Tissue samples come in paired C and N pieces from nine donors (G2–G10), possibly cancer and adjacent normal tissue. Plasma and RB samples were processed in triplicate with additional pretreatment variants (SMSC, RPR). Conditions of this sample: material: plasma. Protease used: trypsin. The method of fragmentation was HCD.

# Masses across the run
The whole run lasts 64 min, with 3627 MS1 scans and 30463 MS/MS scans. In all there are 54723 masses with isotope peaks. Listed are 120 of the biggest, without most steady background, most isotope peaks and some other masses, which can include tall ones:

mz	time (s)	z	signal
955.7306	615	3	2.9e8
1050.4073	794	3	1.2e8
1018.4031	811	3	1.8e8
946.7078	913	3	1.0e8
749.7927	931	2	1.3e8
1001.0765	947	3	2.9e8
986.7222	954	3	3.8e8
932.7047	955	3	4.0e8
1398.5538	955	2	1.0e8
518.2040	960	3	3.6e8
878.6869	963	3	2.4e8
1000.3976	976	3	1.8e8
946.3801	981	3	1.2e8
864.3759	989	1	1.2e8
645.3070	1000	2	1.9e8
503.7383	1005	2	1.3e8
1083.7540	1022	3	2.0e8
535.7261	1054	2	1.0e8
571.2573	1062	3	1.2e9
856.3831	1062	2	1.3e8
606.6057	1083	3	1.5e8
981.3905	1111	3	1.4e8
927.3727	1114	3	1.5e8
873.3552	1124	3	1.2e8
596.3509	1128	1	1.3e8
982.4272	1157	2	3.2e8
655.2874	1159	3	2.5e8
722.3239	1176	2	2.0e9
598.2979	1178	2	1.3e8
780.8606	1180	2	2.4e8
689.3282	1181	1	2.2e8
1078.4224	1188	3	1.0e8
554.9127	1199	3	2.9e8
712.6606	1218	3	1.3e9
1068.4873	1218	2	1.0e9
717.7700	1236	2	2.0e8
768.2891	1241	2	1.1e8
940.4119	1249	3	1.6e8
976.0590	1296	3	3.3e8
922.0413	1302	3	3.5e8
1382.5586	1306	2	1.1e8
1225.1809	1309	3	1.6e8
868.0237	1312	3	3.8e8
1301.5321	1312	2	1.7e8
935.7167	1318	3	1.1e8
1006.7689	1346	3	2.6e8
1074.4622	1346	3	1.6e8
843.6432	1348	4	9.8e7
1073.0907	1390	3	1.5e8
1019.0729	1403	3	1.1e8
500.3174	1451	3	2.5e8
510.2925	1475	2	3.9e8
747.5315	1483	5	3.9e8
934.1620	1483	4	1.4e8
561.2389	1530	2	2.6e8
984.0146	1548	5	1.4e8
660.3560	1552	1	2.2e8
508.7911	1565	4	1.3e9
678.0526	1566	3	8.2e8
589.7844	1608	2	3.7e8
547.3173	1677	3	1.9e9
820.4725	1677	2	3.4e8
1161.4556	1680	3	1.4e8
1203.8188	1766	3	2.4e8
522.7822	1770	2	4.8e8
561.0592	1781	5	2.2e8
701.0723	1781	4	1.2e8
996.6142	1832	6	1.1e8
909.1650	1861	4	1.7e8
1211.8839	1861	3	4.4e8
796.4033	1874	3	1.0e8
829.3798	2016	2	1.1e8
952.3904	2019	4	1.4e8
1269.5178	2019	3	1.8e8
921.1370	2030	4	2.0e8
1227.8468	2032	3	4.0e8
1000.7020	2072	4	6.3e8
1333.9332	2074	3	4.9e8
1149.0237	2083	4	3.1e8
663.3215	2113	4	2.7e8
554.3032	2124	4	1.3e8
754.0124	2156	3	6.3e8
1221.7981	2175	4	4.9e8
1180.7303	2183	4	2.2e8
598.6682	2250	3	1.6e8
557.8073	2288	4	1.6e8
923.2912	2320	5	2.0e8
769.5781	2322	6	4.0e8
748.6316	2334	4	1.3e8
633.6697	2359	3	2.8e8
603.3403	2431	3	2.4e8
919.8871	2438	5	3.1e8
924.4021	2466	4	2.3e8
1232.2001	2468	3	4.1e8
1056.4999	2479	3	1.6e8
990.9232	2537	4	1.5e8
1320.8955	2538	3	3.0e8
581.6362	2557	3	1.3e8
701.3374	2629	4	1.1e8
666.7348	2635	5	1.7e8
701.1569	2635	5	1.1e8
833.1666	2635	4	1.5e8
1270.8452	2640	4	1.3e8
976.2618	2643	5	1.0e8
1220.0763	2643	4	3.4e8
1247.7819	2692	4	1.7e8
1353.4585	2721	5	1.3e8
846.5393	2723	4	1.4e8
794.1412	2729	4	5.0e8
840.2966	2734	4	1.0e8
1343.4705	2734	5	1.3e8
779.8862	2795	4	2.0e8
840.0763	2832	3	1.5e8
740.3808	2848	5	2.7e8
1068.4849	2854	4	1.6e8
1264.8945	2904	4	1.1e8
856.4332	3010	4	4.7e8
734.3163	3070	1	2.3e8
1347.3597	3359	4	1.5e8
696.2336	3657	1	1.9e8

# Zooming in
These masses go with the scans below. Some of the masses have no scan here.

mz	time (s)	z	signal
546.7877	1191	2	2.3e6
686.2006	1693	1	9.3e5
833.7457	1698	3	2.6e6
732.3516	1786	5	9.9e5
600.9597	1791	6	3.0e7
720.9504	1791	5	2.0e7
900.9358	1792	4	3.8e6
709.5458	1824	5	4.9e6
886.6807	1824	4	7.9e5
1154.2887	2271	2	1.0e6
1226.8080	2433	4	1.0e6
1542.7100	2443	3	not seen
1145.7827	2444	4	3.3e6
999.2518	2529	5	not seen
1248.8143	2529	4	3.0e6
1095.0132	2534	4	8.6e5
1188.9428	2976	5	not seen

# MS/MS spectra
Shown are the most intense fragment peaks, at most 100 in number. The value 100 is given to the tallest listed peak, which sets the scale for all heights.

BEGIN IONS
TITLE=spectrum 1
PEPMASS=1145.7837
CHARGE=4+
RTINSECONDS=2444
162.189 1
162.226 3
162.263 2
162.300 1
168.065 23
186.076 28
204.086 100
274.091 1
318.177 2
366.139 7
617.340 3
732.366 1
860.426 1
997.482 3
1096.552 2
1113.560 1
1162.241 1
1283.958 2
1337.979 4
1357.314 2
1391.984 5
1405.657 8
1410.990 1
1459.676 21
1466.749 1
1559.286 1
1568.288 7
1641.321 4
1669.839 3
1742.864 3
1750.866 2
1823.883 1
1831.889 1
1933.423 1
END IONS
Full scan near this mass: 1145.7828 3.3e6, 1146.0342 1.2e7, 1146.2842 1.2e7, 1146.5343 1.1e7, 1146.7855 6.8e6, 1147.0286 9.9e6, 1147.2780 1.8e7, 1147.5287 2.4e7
Peptide: EEQFN(+1647.61)STFRVVSVLTVVHQDWLNGK, 90%
Ion assignments:
| m/z | ion |
|---|---|
| 168.065 | oxonium HexNAc-2H2O |
| 186.076 | oxonium HexNAc-H2O |
| 204.086 | oxonium HexNAc |
| 318.177 | y3+ |
| 366.139 | oxonium HexHexNAc |
| 617.340 | y5+ |
| 732.366 | y6+ |
| 860.426 | y7+ |
| 997.482 | y8+ |
| 1096.552 | y9+ |
| 1113.560 | Y2+++ |
| 1162.241 | Y2+Fuc+++ |
| 1466.749 | Y0++ |
| 1568.288 | Y1++ |
| 1641.321 | Y1+Fuc++ |
| 1669.839 | Y2++ |
| 1742.864 | Y2+Fuc++ |
| 1750.866 | Y3++ |
| 1831.889 | Y4++ |

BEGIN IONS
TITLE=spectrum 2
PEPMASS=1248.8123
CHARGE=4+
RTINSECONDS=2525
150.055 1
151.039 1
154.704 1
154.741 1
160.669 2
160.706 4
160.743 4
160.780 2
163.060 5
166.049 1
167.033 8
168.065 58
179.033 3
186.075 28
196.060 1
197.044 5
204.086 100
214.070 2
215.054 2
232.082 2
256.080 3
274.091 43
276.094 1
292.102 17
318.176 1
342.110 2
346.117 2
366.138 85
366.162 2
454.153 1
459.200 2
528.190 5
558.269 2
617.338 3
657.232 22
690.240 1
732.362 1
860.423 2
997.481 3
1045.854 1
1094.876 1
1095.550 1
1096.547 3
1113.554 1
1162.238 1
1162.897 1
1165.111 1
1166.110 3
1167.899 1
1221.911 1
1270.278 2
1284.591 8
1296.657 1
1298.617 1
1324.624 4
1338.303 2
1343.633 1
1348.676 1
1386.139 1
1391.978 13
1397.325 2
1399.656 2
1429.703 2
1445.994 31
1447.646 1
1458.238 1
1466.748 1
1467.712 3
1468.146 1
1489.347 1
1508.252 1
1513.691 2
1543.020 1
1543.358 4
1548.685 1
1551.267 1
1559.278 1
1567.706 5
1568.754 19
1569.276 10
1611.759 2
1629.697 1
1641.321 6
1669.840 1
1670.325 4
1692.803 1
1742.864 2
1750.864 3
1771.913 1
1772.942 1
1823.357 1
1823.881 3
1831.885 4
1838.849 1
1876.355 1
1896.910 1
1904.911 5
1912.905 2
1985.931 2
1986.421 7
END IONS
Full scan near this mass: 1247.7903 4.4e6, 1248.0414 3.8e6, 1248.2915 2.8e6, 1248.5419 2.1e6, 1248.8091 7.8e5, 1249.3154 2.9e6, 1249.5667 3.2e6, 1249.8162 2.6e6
Peptide: EEQFN(+2059.73)STFRVVSVLTVVHQDWLNGK, 90%
Ion assignments:
| m/z | ion |
|---|---|
| 168.065 | oxonium HexNAc-2H2O |
| 186.075 | oxonium HexNAc-H2O |
| 204.086 | oxonium HexNAc |
| 274.091 | oxonium NeuAc-H2O |
| 292.102 | oxonium NeuAc |
| 318.176 | y3+ |
| 366.138 | oxonium HexHexNAc |
| 528.190 | oxonium Hex2HexNAc |
| 617.338 | y5+ |
| 657.232 | oxonium HexHexNAcNeuAc |
| 732.362 | y6+ |
| 860.423 | y7+ |
| 997.481 | y8+ |
| 1045.854 | Y1+++ |
| 1096.547 | y9+ |
| 1113.554 | Y2+++ |
| 1162.238 | Y2+Fuc+++ |
| 1296.657 | y11+ |
| 1466.748 | Y0++ |
| 1641.321 | Y1+Fuc++ |
| 1742.864 | Y2+Fuc++ |
| 1750.864 | Y3++ |
| 1831.885 | Y4++ |
| 1912.905 | Y5++ |

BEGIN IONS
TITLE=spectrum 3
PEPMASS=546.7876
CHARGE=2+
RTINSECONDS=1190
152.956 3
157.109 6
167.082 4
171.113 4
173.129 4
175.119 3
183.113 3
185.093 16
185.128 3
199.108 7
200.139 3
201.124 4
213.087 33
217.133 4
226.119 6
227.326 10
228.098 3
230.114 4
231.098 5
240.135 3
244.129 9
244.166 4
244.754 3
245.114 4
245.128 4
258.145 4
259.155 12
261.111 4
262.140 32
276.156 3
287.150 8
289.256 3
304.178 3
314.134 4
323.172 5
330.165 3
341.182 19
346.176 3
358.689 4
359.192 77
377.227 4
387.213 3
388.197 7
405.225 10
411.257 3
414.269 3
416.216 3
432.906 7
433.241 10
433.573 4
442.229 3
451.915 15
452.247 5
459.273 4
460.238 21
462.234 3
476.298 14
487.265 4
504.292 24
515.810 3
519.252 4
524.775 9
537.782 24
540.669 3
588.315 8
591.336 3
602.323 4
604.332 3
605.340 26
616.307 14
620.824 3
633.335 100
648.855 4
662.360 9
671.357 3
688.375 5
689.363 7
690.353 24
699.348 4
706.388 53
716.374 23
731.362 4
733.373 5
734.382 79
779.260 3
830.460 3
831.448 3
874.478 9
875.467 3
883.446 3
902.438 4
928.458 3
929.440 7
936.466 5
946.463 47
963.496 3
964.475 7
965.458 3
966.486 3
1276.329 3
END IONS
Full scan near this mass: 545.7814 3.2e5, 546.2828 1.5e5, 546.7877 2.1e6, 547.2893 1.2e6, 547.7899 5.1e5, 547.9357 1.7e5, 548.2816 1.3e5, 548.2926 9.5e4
Peptide: RFTVETPDK, 99%
Ion assignments:
| m/z | ion |
|---|---|
| 171.113 | internal TP-CO |
| 173.129 | internal TV-CO |
| 183.113 | internal TV-H2O |
| 185.093 | internal PD-CO |
| 199.108 | internal TP |
| 201.124 | internal TV |
| 213.087 | internal PD |
| 231.098 | internal ET |
| 244.129 | y2-H2O+ |
| 245.114 | y2-NH3+ |
| 262.140 | y2+ |
| 287.150 | b2-NH3+ |
| 304.178 | b2+ |
| 314.134 | internal TPD |
| 330.165 | internal TVE |
| 341.182 | y3-H2O+ |
| 358.689 | b6-H2O++ |
| 359.192 | y3+ |
| 377.227 | a3+ |
| 387.213 | b3-H2O+ |
| 388.197 | b3-NH3+ |
| 405.225 | b3+ |
| 442.229 | y4-H2O+ |
| 460.238 | y4+ |
| 476.298 | a4+ |
| 487.265 | b4-NH3+ |
| 504.292 | b4+ |
| 537.782 | prec-H2O++ |
| 605.340 | a5+ |
| 616.307 | b5-NH3+ |
| 633.335 | b5+ |
| 706.388 | a6+ |
| 716.374 | b6-H2O+ |
| 734.382 | b6+ |
| 928.458 | b8-H2O+ |
| 929.440 | b8-NH3+ |
| 936.466 | y8+ |
| 946.463 | b8+ |

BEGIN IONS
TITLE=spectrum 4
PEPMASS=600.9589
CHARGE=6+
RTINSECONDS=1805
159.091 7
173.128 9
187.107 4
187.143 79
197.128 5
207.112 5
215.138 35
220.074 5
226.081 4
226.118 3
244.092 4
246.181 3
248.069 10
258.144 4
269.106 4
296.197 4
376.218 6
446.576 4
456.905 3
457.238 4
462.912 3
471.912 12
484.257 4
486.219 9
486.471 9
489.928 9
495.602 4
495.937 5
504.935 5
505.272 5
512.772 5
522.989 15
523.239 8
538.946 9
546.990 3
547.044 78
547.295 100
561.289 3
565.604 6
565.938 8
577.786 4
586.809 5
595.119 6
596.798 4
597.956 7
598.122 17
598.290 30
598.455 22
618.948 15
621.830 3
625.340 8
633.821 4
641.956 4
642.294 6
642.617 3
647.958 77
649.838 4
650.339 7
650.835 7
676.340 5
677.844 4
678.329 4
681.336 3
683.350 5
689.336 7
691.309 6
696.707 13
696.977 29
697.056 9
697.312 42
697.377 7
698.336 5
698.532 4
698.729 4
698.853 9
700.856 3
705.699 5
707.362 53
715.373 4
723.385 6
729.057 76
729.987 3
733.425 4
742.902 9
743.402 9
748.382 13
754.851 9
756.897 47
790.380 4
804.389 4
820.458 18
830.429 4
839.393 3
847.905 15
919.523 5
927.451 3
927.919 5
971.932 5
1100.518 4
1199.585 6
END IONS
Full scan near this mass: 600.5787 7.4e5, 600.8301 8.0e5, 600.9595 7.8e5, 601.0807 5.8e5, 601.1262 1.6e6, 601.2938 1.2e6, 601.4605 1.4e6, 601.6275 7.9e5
Peptide: LTVDKSRWQQGNVFSC(+57.02)SVMHEALHNHYTQK, 99%
Ion assignments:
| m/z | ion |
|---|---|
| 159.091 | Imm-W |
| 187.107 | internal SV |
| 187.143 | a2+ |
| 197.128 | b2-H2O+ |
| 215.138 | b2+ |
| 220.074 | internal SC(+57.02)-CO |
| 226.118 | y5+++ |
| 248.069 | internal SC(+57.02) |
| 258.144 | y2-NH3+ |
| 269.106 | internal MH |
| 296.197 | b3-H2O+ |
| 376.218 | y3+ |
| 471.912 | b12+++ |
| 504.935 | b13+++ |
| 505.272 | b13+++ M+1 |
| 565.604 | y14+++ |
| 565.938 | y14+++ M+1 |
| 597.956 | prec-H2O^6 |
| 598.122 | prec-NH3^6 |
| 598.290 | prec-NH3^6 M+1 |
| 598.455 | prec-NH3^6 M+2 |
| 618.948 | y15+++ |
| 621.830 | b10++ |
| 647.958 | y16+++ |
| 650.339 | b11++ |
| 650.835 | b11++ M+1 |
| 676.340 | y5+ |
| 689.336 | y11++ |
| 696.977 | y17+++ |
| 697.312 | y17+++ M+1 |
| 698.336 | b18+++ |
| 698.853 | b12-NH3++ |
| 707.362 | b12++ |
| 748.382 | b13-NH3++ |
| 754.851 | y12++ |
| 756.897 | b13++ |
| 790.380 | y6+ |
| 804.389 | y13++ |
| 830.429 | b14++ |
| 839.393 | y14-NH3++ |
| 847.905 | y14++ |
| 927.919 | y15++ |

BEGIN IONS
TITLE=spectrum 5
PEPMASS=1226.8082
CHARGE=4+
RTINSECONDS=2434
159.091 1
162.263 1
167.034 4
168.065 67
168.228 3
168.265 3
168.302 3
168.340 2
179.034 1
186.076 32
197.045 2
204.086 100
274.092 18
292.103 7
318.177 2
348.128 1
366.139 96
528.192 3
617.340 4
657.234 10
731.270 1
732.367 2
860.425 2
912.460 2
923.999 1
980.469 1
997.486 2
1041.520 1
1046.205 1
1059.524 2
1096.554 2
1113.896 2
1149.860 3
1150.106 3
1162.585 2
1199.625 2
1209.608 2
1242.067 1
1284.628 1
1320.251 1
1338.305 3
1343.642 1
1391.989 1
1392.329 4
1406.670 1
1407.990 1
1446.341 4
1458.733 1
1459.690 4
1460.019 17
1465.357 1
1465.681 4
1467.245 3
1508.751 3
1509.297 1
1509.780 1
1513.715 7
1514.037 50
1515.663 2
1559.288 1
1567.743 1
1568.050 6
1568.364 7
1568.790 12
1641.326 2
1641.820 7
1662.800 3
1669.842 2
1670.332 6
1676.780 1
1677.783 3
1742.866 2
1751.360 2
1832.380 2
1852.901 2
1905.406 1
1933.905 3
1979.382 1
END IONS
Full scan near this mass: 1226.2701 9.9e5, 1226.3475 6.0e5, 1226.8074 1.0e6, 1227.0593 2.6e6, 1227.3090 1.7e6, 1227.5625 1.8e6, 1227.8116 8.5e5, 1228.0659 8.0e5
Peptide: EEQFNSTFRVVSVLTVVHQDWLNGK carrying about 1972 Da of N-glycan of unsettled composition, 90%
Ion assignments:
| m/z | ion |
|---|---|
| 159.091 | Imm-W |
| 168.065 | oxonium HexNAc-2H2O |
| 186.076 | oxonium HexNAc-H2O |
| 204.086 | oxonium HexNAc |
| 318.177 | y3+ |
| 366.139 | oxonium HexHexNAc |
| 528.192 | oxonium Hex2HexNAc |
| 617.340 | y5+ |
| 732.367 | y6+ |
| 860.425 | y7+ |
| 997.486 | y8+ |
| 1096.554 | y9+ |
| 1406.670 | b12-H2O+ |
| 1641.326 | Y1+Fuc++ |
| 1641.820 | Y1+Fuc++ M+1 |
| 1669.842 | Y2++ |
| 1670.332 | Y2++ M+1 |
| 1742.866 | Y2+Fuc++ |

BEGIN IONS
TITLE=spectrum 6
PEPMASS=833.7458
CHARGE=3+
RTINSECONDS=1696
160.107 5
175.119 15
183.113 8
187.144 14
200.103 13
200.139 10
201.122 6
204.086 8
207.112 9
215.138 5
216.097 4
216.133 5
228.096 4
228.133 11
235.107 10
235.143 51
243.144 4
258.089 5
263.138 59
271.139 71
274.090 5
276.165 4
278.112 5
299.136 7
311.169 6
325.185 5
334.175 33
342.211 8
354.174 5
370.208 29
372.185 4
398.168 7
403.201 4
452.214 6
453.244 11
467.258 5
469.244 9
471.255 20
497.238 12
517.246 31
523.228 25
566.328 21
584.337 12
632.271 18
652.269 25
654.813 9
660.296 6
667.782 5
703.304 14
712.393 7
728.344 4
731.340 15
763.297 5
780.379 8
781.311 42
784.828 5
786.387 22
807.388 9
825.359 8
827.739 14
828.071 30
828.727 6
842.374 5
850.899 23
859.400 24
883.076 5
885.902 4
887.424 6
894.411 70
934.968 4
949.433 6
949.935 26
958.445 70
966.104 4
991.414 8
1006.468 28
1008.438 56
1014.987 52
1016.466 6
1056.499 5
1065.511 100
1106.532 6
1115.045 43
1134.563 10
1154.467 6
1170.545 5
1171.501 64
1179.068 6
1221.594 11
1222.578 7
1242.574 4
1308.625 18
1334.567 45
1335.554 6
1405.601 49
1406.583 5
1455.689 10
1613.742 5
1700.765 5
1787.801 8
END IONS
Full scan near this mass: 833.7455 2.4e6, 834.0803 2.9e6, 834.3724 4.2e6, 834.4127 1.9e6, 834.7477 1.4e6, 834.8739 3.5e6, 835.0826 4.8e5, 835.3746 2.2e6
Peptide: AAQVTIQSSGTFSSKFQVDNNNR, 99%
Ion assignments:
| m/z | ion |
|---|---|
| 175.119 | y1+ |
| 183.113 | internal VT-H2O |
| 187.144 | internal TI-CO |
| 200.103 | internal AQ |
| 200.139 | internal QV-CO |
| 201.122 | internal VT |
| 207.112 | internal FS-CO |
| 215.138 | internal TI |
| 216.097 | internal QS |
| 216.133 | internal SK |
| 228.133 | internal QV |
| 235.107 | internal FS |
| 243.144 | a3+ |
| 271.139 | b3+ |
| 342.211 | a4+ |
| 370.208 | b4+ |
| 403.201 | y3+ |
| 453.244 | b5-H2O+ |
| 471.255 | b5+ |
| 517.246 | y4+ |
| 566.328 | b6-H2O+ |
| 584.337 | b6+ |
| 632.271 | y5+ |
| 654.813 | y11++ |
| 712.393 | b7+ |
| 728.344 | y12++ |
| 731.340 | y6+ |
| 786.387 | y21+++ |
| 807.388 | y14++ |
| 827.739 | prec-H2O+++ |
| 828.071 | prec-NH3+++ |
| 842.374 | y7-NH3+ |
| 850.899 | y15++ |
| 859.400 | y7+ |
| 885.902 | y16-NH3++ |
| 894.411 | y16++ |
| 949.433 | y17-H2O++ |
| 949.935 | y17-NH3++ |
| 958.445 | y17++ |
| 1006.468 | y8+ |
| 1014.987 | y18++ |
| 1056.499 | y19-H2O++ |
| 1065.511 | y19++ |
| 1106.532 | y20-NH3++ |
| 1115.045 | y20++ |
| 1134.563 | y9+ |
| 1179.068 | y21++ |
| 1221.594 | y10+ |
| 1308.625 | y11+ |
| 1455.689 | y12+ |
Further peaks fit a co-eluting peptide: VYAYYNLEESC(+57.02)TR (2+, m/z 834.37): b2+ 263.138, y2+ 276.165, b3+ 334.175, b4+ 497.238, y4+ 523.228, y5+ 652.269, b5+ 660.296, y6+ 781.311, b7+ 887.424, y8+ 1008.438, b8+ 1016.466, y9+ 1171.501, y10+ 1334.567, y11+ 1405.601

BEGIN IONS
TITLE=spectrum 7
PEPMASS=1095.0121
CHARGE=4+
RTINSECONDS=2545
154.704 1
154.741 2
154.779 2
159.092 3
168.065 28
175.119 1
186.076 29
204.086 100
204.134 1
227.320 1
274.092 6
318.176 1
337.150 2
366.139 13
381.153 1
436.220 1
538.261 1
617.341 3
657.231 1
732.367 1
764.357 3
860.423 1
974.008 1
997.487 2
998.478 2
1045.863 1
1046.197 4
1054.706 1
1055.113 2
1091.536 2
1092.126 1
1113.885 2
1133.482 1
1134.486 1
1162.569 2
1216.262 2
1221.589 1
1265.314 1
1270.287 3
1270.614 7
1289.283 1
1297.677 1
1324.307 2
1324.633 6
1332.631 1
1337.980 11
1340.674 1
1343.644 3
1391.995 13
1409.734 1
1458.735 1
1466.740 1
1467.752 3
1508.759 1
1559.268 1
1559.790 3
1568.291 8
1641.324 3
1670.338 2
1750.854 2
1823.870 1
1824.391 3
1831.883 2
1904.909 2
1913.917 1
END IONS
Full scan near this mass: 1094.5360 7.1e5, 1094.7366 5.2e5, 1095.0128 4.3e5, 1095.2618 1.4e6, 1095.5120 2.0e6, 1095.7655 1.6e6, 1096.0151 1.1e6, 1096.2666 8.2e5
Peptide: EEQFN(+1444.53)STFRVVSVLTVVHQDWLNGK, 90%
Ion assignments:
| m/z | ion |
|---|---|
| 159.092 | Imm-W |
| 168.065 | oxonium HexNAc-2H2O |
| 186.076 | oxonium HexNAc-H2O |
| 204.086 | oxonium HexNAc |
| 204.134 | y2+ |
| 318.176 | y3+ |
| 366.139 | oxonium HexHexNAc |
| 381.153 | internal HQD |
| 617.341 | y5+ |
| 732.367 | y6+ |
| 860.423 | y7+ |
| 997.487 | y8+ |
| 1045.863 | Y1+++ |
| 1046.197 | Y1+++ M+1 |
| 1221.589 | Y4+++ |
| 1409.734 | y12+ |
| 1466.740 | Y0++ |
| 1568.291 | Y1++ |
| 1641.324 | Y1+Fuc++ |
| 1750.854 | Y3++ |
| 1831.883 | Y4++ |

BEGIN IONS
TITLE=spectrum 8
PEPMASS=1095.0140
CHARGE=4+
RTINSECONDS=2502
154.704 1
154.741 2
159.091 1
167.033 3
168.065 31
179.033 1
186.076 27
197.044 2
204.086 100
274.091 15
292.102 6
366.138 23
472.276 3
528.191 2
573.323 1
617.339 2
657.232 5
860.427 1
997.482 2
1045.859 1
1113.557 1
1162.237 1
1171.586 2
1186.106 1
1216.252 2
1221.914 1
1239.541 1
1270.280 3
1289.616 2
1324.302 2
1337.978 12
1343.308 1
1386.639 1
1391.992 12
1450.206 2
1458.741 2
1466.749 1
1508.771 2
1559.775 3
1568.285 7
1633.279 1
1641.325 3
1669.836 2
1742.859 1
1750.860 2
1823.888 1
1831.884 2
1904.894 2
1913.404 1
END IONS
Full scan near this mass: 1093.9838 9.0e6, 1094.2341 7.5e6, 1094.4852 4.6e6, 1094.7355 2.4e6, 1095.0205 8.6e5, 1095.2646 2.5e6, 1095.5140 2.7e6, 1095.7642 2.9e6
Peptide: not identified

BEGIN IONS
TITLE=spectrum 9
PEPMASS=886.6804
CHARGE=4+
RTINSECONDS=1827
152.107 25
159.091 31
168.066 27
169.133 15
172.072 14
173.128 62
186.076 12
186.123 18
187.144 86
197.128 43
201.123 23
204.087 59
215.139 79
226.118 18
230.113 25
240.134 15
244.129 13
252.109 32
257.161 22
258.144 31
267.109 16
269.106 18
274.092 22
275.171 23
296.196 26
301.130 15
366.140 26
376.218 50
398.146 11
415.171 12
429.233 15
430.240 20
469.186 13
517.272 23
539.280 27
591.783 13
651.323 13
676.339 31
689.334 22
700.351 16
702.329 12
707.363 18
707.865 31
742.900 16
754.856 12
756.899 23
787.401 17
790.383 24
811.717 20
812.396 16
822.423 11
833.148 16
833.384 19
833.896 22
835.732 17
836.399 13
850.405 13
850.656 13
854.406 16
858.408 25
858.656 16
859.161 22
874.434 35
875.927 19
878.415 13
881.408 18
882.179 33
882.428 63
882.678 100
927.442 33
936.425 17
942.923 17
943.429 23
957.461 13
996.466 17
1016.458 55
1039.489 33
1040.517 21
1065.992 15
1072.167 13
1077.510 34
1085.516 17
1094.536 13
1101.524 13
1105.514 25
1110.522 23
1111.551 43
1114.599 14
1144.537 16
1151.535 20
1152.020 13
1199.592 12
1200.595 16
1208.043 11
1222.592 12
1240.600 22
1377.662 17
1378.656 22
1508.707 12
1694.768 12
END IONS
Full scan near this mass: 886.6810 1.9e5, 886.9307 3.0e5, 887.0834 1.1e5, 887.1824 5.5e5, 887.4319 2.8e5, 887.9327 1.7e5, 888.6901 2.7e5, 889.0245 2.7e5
Relative to scan 4, the neutral mass is about 57.02 Da lighter. Recurring here: that scan's b12++, b13++, y3+, y5+, y5+++, y6+, y11++ and y12++.
Peptide: LTVDKSRWQQGNVFSCSVMHEALHNHYTQK, 99%
Ion assignments:
| m/z | ion |
|---|---|
| 159.091 | Imm-W |
| 172.072 | internal GN |
| 173.128 | internal TV-CO |
| 187.144 | a2+ |
| 197.128 | b2-H2O+ |
| 201.123 | internal TV |
| 215.139 | b2+ |
| 226.118 | y5+++ |
| 230.113 | internal TQ |
| 244.129 | internal DK |
| 252.109 | internal HN |
| 257.161 | y2-H2O+ |
| 258.144 | y2-NH3+ |
| 267.109 | internal HE |
| 269.106 | internal MH |
| 275.171 | y2+ |
| 296.196 | b3-H2O+ |
| 301.130 | internal HY |
| 376.218 | y3+ |
| 398.146 | internal MHE |
| 415.171 | internal NHY |
| 429.233 | b4+ |
| 469.186 | internal MHEA |
| 539.280 | y4+ |
| 676.339 | y5+ |
| 689.334 | y11++ |
| 707.363 | b12++ |
| 707.865 | b12++ M+1 |
| 754.856 | y12++ |
| 756.899 | b13++ |
| 790.383 | y6+ |
| 811.717 | b21+++ |
| 833.148 | y28++++ |
| 858.408 | y29++++ |
| 858.656 | y29++++ M+1 |
| 882.179 | prec-H2O++++ |
| 882.428 | prec-NH3++++ |
| 882.678 | prec-NH3++++ M+1 |
| 927.442 | y7+ |
| 942.923 | y16++ |
| 943.429 | y16++ M+1 |
| 996.466 | y25+++ |
| 1016.458 | y17++ |
| 1040.517 | y8+ |
| 1065.992 | y18++ |
| 1077.510 | y27+++ |
| 1094.536 | y9-NH3+ |
| 1110.522 | y28+++ |
| 1111.551 | y9+ |
| 1114.599 | b9+ |
| 1151.535 | y20++ |
| 1222.592 | y10-H2O+ |
| 1240.600 | y10+ |
| 1377.662 | y11+ |
| 1378.656 | y11+ M+1 |
| 1508.707 | y12+ |

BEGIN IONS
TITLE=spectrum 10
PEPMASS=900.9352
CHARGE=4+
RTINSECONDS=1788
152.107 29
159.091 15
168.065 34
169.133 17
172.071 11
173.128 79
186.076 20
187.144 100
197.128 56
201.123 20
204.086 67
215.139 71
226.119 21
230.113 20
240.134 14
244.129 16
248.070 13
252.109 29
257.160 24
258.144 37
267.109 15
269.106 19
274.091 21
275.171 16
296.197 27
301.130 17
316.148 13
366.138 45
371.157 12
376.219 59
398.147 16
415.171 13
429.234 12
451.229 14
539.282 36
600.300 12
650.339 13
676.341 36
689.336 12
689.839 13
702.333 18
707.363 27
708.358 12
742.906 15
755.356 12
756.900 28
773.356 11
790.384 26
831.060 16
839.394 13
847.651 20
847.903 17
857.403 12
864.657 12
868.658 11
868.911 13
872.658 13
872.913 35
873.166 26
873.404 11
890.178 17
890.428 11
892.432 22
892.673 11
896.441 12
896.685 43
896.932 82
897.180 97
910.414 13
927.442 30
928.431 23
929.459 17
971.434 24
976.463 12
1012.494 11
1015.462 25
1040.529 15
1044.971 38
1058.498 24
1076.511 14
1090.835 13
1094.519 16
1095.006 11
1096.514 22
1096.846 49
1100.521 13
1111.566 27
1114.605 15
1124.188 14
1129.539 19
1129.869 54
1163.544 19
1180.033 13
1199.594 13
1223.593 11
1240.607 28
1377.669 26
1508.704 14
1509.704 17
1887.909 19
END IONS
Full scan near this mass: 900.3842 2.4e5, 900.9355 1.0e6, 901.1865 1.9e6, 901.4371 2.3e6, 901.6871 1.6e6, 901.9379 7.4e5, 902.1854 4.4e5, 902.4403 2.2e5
The same neutral mass as scan 4, in a different charge state and at about the same time. Shared peaks include that scan's b12++, b13++, y3+, y5+, y5+++, y6+, y11++ and y14++.
Peptide: LTVDKSRWQQGNVFSC(+57.02)SVMHEALHNHYTQK, 99%
Ion assignments:
| m/z | ion |
|---|---|
| 159.091 | Imm-W |
| 172.071 | internal GN |
| 173.128 | internal TV-CO |
| 187.144 | a2+ |
| 197.128 | b2-H2O+ |
| 201.123 | internal TV |
| 215.139 | b2+ |
| 226.119 | y5+++ |
| 230.113 | internal TQ |
| 244.129 | internal DK |
| 248.070 | internal SC(+57.02) |
| 252.109 | internal HN |
| 257.160 | y2-H2O+ |
| 258.144 | y2-NH3+ |
| 267.109 | internal HE |
| 269.106 | internal MH |
| 275.171 | y2+ |
| 296.197 | b3-H2O+ |
| 301.130 | internal HY |
| 316.148 | internal TVD |
| 376.219 | y3+ |
| 398.147 | internal MHE |
| 415.171 | internal NHY |
| 429.234 | b4+ |
| 451.229 | internal HEAL |
| 539.282 | y4+ |
| 650.339 | b11++ |
| 676.341 | y5+ |
| 689.336 | y11++ |
| 689.839 | y11++ M+1 |
| 707.363 | b12++ |
| 756.900 | b13++ |
| 773.356 | y6-NH3+ |
| 790.384 | y6+ |
| 839.394 | y14-NH3++ |
| 847.903 | y14++ |
| 872.658 | y29++++ |
| 872.913 | y29++++ M+1 |
| 873.166 | y29++++ M+2 |
| 896.441 | prec-H2O++++ |
| 896.685 | prec-NH3++++ |
| 896.932 | prec-NH3++++ M+1 |
| 897.180 | prec-NH3++++ M+2 |
| 910.414 | y7-NH3+ |
| 927.442 | y7+ |
| 971.434 | y16++ |
| 1015.462 | y25+++ |
| 1040.529 | y8+ |
| 1044.971 | y17++ |
| 1096.514 | y27+++ |
| 1096.846 | y27+++ M+1 |
| 1111.566 | y9+ |
| 1114.605 | b9+ |
| 1129.539 | y28+++ |
| 1129.869 | y28+++ M+1 |
| 1180.033 | y20++ |
| 1240.607 | y10+ |
| 1377.669 | y11+ |
| 1508.704 | y12+ |
| 1509.704 | y12+ M+1 |

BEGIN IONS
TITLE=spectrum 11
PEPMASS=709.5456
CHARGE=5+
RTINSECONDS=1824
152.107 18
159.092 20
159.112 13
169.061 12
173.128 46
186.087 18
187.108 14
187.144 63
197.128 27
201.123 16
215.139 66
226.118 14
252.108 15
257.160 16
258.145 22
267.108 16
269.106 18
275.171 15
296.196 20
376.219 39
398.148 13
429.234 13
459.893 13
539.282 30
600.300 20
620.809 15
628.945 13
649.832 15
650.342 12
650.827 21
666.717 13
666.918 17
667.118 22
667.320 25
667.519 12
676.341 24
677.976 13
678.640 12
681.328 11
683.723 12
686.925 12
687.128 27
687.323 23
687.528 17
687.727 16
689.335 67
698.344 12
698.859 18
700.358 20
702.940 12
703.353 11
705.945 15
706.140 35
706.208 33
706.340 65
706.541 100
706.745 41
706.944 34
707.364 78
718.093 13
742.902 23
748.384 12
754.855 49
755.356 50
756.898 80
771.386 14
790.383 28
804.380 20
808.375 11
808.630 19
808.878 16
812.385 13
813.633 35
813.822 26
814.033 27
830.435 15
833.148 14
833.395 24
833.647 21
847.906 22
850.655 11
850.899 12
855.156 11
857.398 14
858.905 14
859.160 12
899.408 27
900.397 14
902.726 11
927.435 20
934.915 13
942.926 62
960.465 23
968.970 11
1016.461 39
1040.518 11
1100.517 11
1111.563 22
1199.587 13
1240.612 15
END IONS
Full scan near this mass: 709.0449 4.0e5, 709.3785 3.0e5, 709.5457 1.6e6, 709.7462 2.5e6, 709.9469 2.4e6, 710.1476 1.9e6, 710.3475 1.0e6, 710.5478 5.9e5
Same neutral mass as scan 9, at another charge and at about the same time. Shared peaks include scan 9's y7+, y8+, y9+, y10+, y11++, y12++, y16++ and y17++.
Peptide: LTVDKSRWQQGNVFSCSVMHEALHNHYTQK, 99%
Ion assignments:
| m/z | ion |
|---|---|
| 159.092 | Imm-W |
| 159.112 | internal SV-CO |
| 173.128 | internal TV-CO |
| 186.087 | internal QG |
| 187.108 | internal SV |
| 187.144 | a2+ |
| 197.128 | b2-H2O+ |
| 201.123 | internal TV |
| 215.139 | b2+ |
| 226.118 | y5+++ |
| 252.108 | internal HN |
| 257.160 | y2-H2O+ |
| 258.145 | y2-NH3+ |
| 267.108 | internal HE |
| 269.106 | internal MH |
| 275.171 | y2+ |
| 296.196 | b3-H2O+ |
| 376.219 | y3+ |
| 398.148 | internal MHE |
| 429.234 | b4+ |
| 459.893 | y11+++ |
| 539.282 | y4+ |
| 620.809 | y10++ |
| 650.342 | b11++ |
| 666.717 | y28^5 |
| 666.918 | y28^5 M+1 |
| 667.118 | y28^5 M+2 |
| 667.320 | y28^5 M+3 |
| 676.341 | y5+ |
| 677.976 | y17+++ |
| 686.925 | y29^5 |
| 687.128 | y29^5 M+1 |
| 687.323 | y29^5 M+2 |
| 687.528 | y29^5 M+3 |
| 689.335 | y11++ |
| 705.945 | prec-H2O^5 |
| 706.140 | prec-NH3^5 |
| 706.340 | prec-NH3^5 M+1 |
| 706.541 | prec-NH3^5 M+2 |
| 706.745 | prec-NH3^5 M+3 |
| 707.364 | b12++ |
| 748.384 | b13-NH3++ |
| 754.855 | y12++ |
| 755.356 | y12++ M+1 |
| 756.898 | b13++ |
| 790.383 | y6+ |
| 830.435 | b14++ |
| 847.906 | y14++ |
| 899.408 | y15++ |
| 927.435 | y7+ |
| 942.926 | y16++ |
| 968.970 | b17++ |
| 1016.461 | y17++ |
| 1040.518 | y8+ |
| 1111.563 | y9+ |
| 1240.612 | y10+ |

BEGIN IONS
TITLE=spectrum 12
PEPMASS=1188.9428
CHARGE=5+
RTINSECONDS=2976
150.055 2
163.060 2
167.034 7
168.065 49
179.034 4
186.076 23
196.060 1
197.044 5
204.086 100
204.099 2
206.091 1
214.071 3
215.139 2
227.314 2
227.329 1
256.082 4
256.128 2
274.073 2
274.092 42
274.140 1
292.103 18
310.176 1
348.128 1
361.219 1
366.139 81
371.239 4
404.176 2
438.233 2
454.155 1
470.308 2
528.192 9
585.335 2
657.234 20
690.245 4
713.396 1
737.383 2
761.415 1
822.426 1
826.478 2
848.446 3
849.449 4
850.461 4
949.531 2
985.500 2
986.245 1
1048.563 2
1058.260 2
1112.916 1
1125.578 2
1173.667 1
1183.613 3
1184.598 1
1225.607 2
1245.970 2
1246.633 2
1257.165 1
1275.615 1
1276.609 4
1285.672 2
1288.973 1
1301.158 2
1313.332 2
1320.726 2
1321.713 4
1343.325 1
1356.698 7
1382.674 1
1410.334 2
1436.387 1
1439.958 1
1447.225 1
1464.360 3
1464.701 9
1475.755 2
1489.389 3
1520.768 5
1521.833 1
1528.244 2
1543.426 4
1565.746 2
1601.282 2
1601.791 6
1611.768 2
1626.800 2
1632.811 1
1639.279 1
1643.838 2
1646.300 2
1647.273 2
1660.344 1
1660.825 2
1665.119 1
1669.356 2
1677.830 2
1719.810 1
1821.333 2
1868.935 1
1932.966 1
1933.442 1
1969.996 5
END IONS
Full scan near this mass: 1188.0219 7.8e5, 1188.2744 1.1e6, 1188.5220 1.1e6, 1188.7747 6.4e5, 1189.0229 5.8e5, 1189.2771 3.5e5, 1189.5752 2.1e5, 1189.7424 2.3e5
Peptide: SSVITLNTNAELFN(+2075.73)QSDIVAHLLSSSSSVIDALQYK, 90%
Ion assignments:
| m/z | ion |
|---|---|
| 168.065 | oxonium HexNAc-2H2O |
| 186.076 | oxonium HexNAc-H2O |
| 204.086 | oxonium HexNAc |
| 215.139 | internal IT |
| 256.128 | b3-H2O+ |
| 274.092 | oxonium NeuAc-H2O |
| 274.140 | b3+ |
| 292.103 | oxonium NeuAc |
| 310.176 | y2+ |
| 366.139 | oxonium HexHexNAc |
| 438.233 | y3+ |
| 528.192 | oxonium Hex2HexNAc |
| 657.234 | oxonium HexHexNAcNeuAc |
| 737.383 | y6+ |
| 850.461 | y7+ |
| 949.531 | y8+ |
| 1184.598 | b22++ |
| 1356.698 | Y1+++ |
| 1632.811 | b15+ |
| 1932.966 | Y0++ |

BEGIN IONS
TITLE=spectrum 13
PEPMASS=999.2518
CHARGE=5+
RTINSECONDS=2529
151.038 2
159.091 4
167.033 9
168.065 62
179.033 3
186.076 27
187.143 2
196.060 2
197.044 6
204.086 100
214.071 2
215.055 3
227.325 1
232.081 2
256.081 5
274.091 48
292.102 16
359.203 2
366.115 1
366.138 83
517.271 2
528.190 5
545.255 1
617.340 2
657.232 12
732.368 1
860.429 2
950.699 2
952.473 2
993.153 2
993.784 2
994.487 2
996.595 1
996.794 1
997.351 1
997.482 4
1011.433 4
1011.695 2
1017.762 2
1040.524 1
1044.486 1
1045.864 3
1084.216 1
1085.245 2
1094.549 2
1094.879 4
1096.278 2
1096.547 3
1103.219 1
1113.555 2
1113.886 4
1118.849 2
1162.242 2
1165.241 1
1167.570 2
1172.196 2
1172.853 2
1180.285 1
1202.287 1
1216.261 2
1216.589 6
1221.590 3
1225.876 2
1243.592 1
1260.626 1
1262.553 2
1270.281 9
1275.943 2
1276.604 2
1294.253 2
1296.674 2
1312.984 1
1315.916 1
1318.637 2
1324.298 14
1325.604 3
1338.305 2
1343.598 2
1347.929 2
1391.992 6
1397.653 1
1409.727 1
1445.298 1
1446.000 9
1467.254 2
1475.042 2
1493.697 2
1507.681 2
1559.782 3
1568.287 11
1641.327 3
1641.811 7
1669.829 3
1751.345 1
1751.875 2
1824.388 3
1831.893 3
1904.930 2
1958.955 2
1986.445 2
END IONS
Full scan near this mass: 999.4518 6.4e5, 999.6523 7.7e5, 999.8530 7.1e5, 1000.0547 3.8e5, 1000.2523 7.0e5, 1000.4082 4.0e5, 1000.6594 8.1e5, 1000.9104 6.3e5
Peptide: EEQFN(+2059.73)STFRVVSVLTVVHQDWLNGK, 90%
Ion assignments:
| m/z | ion |
|---|---|
| 159.091 | Imm-W |
| 168.065 | oxonium HexNAc-2H2O |
| 186.076 | oxonium HexNAc-H2O |
| 204.086 | oxonium HexNAc |
| 274.091 | oxonium NeuAc-H2O |
| 292.102 | oxonium NeuAc |
| 366.138 | oxonium HexHexNAc |
| 528.190 | oxonium Hex2HexNAc |
| 617.340 | y5+ |
| 657.232 | oxonium HexHexNAcNeuAc |
| 732.368 | y6+ |
| 860.429 | y7+ |
| 997.482 | y8+ |
| 1045.864 | Y1+++ |
| 1094.549 | Y1+Fuc+++ |
| 1094.879 | Y1+Fuc+++ M+1 |
| 1096.547 | y9+ |
| 1113.555 | Y2+++ |
| 1113.886 | Y2+++ M+1 |
| 1162.242 | Y2+Fuc+++ |
| 1167.570 | Y3+++ |
| 1221.590 | Y4+++ |
| 1296.674 | y11+ |
| 1409.727 | y12+ |
| 1568.287 | Y1++ |
| 1641.327 | Y1+Fuc++ |
| 1669.829 | Y2++ |
| 1831.893 | Y4++ |

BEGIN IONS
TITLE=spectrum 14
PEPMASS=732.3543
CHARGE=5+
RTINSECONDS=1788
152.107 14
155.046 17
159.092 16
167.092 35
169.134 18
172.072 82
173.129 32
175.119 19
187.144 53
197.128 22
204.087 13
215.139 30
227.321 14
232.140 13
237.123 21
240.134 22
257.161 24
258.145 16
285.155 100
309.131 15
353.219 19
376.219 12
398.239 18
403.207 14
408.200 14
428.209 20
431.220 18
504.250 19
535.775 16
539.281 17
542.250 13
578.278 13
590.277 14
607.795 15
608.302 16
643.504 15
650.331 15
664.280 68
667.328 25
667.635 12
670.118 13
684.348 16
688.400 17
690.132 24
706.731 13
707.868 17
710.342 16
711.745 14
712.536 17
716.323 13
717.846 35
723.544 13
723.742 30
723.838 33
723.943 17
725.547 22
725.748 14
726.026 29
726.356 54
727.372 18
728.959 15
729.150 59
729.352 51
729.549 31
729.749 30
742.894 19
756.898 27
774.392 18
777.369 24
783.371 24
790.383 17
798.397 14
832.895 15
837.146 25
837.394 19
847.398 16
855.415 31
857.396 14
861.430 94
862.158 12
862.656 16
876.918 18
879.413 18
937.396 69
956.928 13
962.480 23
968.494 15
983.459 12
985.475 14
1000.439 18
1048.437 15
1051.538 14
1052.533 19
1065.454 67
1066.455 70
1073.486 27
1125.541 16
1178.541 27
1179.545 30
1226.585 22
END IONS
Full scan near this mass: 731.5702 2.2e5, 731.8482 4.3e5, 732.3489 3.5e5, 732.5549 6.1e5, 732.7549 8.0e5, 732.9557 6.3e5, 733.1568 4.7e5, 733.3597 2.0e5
Peptide: LTVDKSRWQQGNVFSC(+57.02)SVMHEALH(+57.02)NHYTQK, 15%; else LTVDKSRWQQGNVFSC(+57.02)SVMH(+57.02)EALHNHYTQK, 15%; else LTVDKSRWQQGNVFSC(+57.02)SVMHEALHNH(+57.02)YTQK, 5%
Localization is not certain.
Ion assignments, taking the likeliest candidate:
| m/z | ion |
|---|---|
| 159.092 | Imm-W |
| 187.144 | a2+ |
| 197.128 | b2-H2O+ |
| 215.139 | b2+ |
| 257.161 | y2-H2O+ |
| 258.145 | y2-NH3+ |
| 376.219 | y3+ |
| 539.281 | y4+ |
| 717.846 | y11++ |
| 756.898 | b13++ |
| 783.371 | y12++ |
| 790.383 | y6+ |
| 832.895 | y13++ |
| 1073.486 | y17++ |

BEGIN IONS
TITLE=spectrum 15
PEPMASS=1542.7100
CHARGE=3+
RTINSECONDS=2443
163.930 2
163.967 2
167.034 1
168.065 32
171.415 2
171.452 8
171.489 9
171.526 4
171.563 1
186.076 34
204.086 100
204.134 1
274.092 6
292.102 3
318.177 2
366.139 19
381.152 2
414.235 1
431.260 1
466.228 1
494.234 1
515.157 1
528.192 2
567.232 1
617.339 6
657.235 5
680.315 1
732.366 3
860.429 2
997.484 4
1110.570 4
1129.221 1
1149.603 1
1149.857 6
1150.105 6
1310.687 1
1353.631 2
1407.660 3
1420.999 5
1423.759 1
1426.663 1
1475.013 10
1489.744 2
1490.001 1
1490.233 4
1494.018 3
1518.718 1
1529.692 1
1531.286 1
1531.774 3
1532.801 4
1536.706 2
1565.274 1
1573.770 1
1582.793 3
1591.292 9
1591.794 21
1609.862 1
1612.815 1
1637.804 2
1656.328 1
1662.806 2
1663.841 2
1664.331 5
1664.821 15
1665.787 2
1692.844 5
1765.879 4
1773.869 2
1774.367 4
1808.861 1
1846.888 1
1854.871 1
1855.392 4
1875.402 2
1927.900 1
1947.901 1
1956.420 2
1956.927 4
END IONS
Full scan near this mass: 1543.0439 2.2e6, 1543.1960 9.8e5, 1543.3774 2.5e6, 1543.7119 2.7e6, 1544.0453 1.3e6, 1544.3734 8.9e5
Peptide: EEQFNSTYRVVSVLTVLHQDWLNGK, glycosylated (about 1664 Da of glycan, composition uncertain), 90%
Ion assignments:
| m/z | ion |
|---|---|
| 168.065 | oxonium HexNAc-2H2O |
| 186.076 | oxonium HexNAc-H2O |
| 204.086 | oxonium HexNAc |
| 204.134 | y2+ |
| 318.177 | y3+ |
| 366.139 | oxonium HexHexNAc |
| 381.152 | internal HQD |
| 414.235 | y4-NH3+ |
| 431.260 | y4+ |
| 494.234 | internal LHQD |
| 528.192 | oxonium Hex2HexNAc |
| 567.232 | internal HQDW |
| 617.339 | y5+ |
| 732.366 | y6+ |
| 860.429 | y7+ |
| 997.484 | y8+ |
| 1110.570 | y9+ |
| 1149.603 | y20-NH3++ |
| 1310.687 | y11+ |
| 1353.631 | b11+ |
| 1423.759 | y12+ |
| 1609.862 | y14+ |
| 1765.879 | Y3++ |
| 1846.888 | Y4++ |
| 1927.900 | Y5++ |

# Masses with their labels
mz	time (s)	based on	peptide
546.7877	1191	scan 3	RFTVETPDK
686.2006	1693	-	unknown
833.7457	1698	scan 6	AAQVTIQSSGTFSSKFQVDNNNR
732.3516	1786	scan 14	LTVDKSRWQQGNVFSC(+57.02)SVMHEALH(+57.02)NHYTQK (only a guess)
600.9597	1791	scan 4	LTVDKSRWQQGNVFSC(+57.02)SVMHEALHNHYTQK
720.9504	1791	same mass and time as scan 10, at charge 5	LTVDKSRWQQGNVFSC(+57.02)SVMHEALHNHYTQK
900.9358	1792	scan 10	LTVDKSRWQQGNVFSC(+57.02)SVMHEALHNHYTQK
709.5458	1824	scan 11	LTVDKSRWQQGNVFSCSVMHEALHNHYTQK
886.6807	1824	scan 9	LTVDKSRWQQGNVFSCSVMHEALHNHYTQK
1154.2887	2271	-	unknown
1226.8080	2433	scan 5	EEQFNSTFRVVSVLTVVHQDWLNGK plus an N-glycan near 1972 Da; its composition is open
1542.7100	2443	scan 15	EEQFNSTYRVVSVLTVLHQDWLNGK carrying about 1664 Da of N-glycan of unsettled composition
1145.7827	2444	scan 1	EEQFN(+1647.61)STFRVVSVLTVVHQDWLNGK
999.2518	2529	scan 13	EEQFN(+2059.73)STFRVVSVLTVVHQDWLNGK
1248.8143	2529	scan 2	EEQFN(+2059.73)STFRVVSVLTVVHQDWLNGK
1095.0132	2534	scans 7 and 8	EEQFN(+1444.53)STFRVVSVLTVVHQDWLNGK
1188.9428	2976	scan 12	SSVITLNTNAELFN(+2075.73)QSDIVAHLLSSSSSVIDALQYK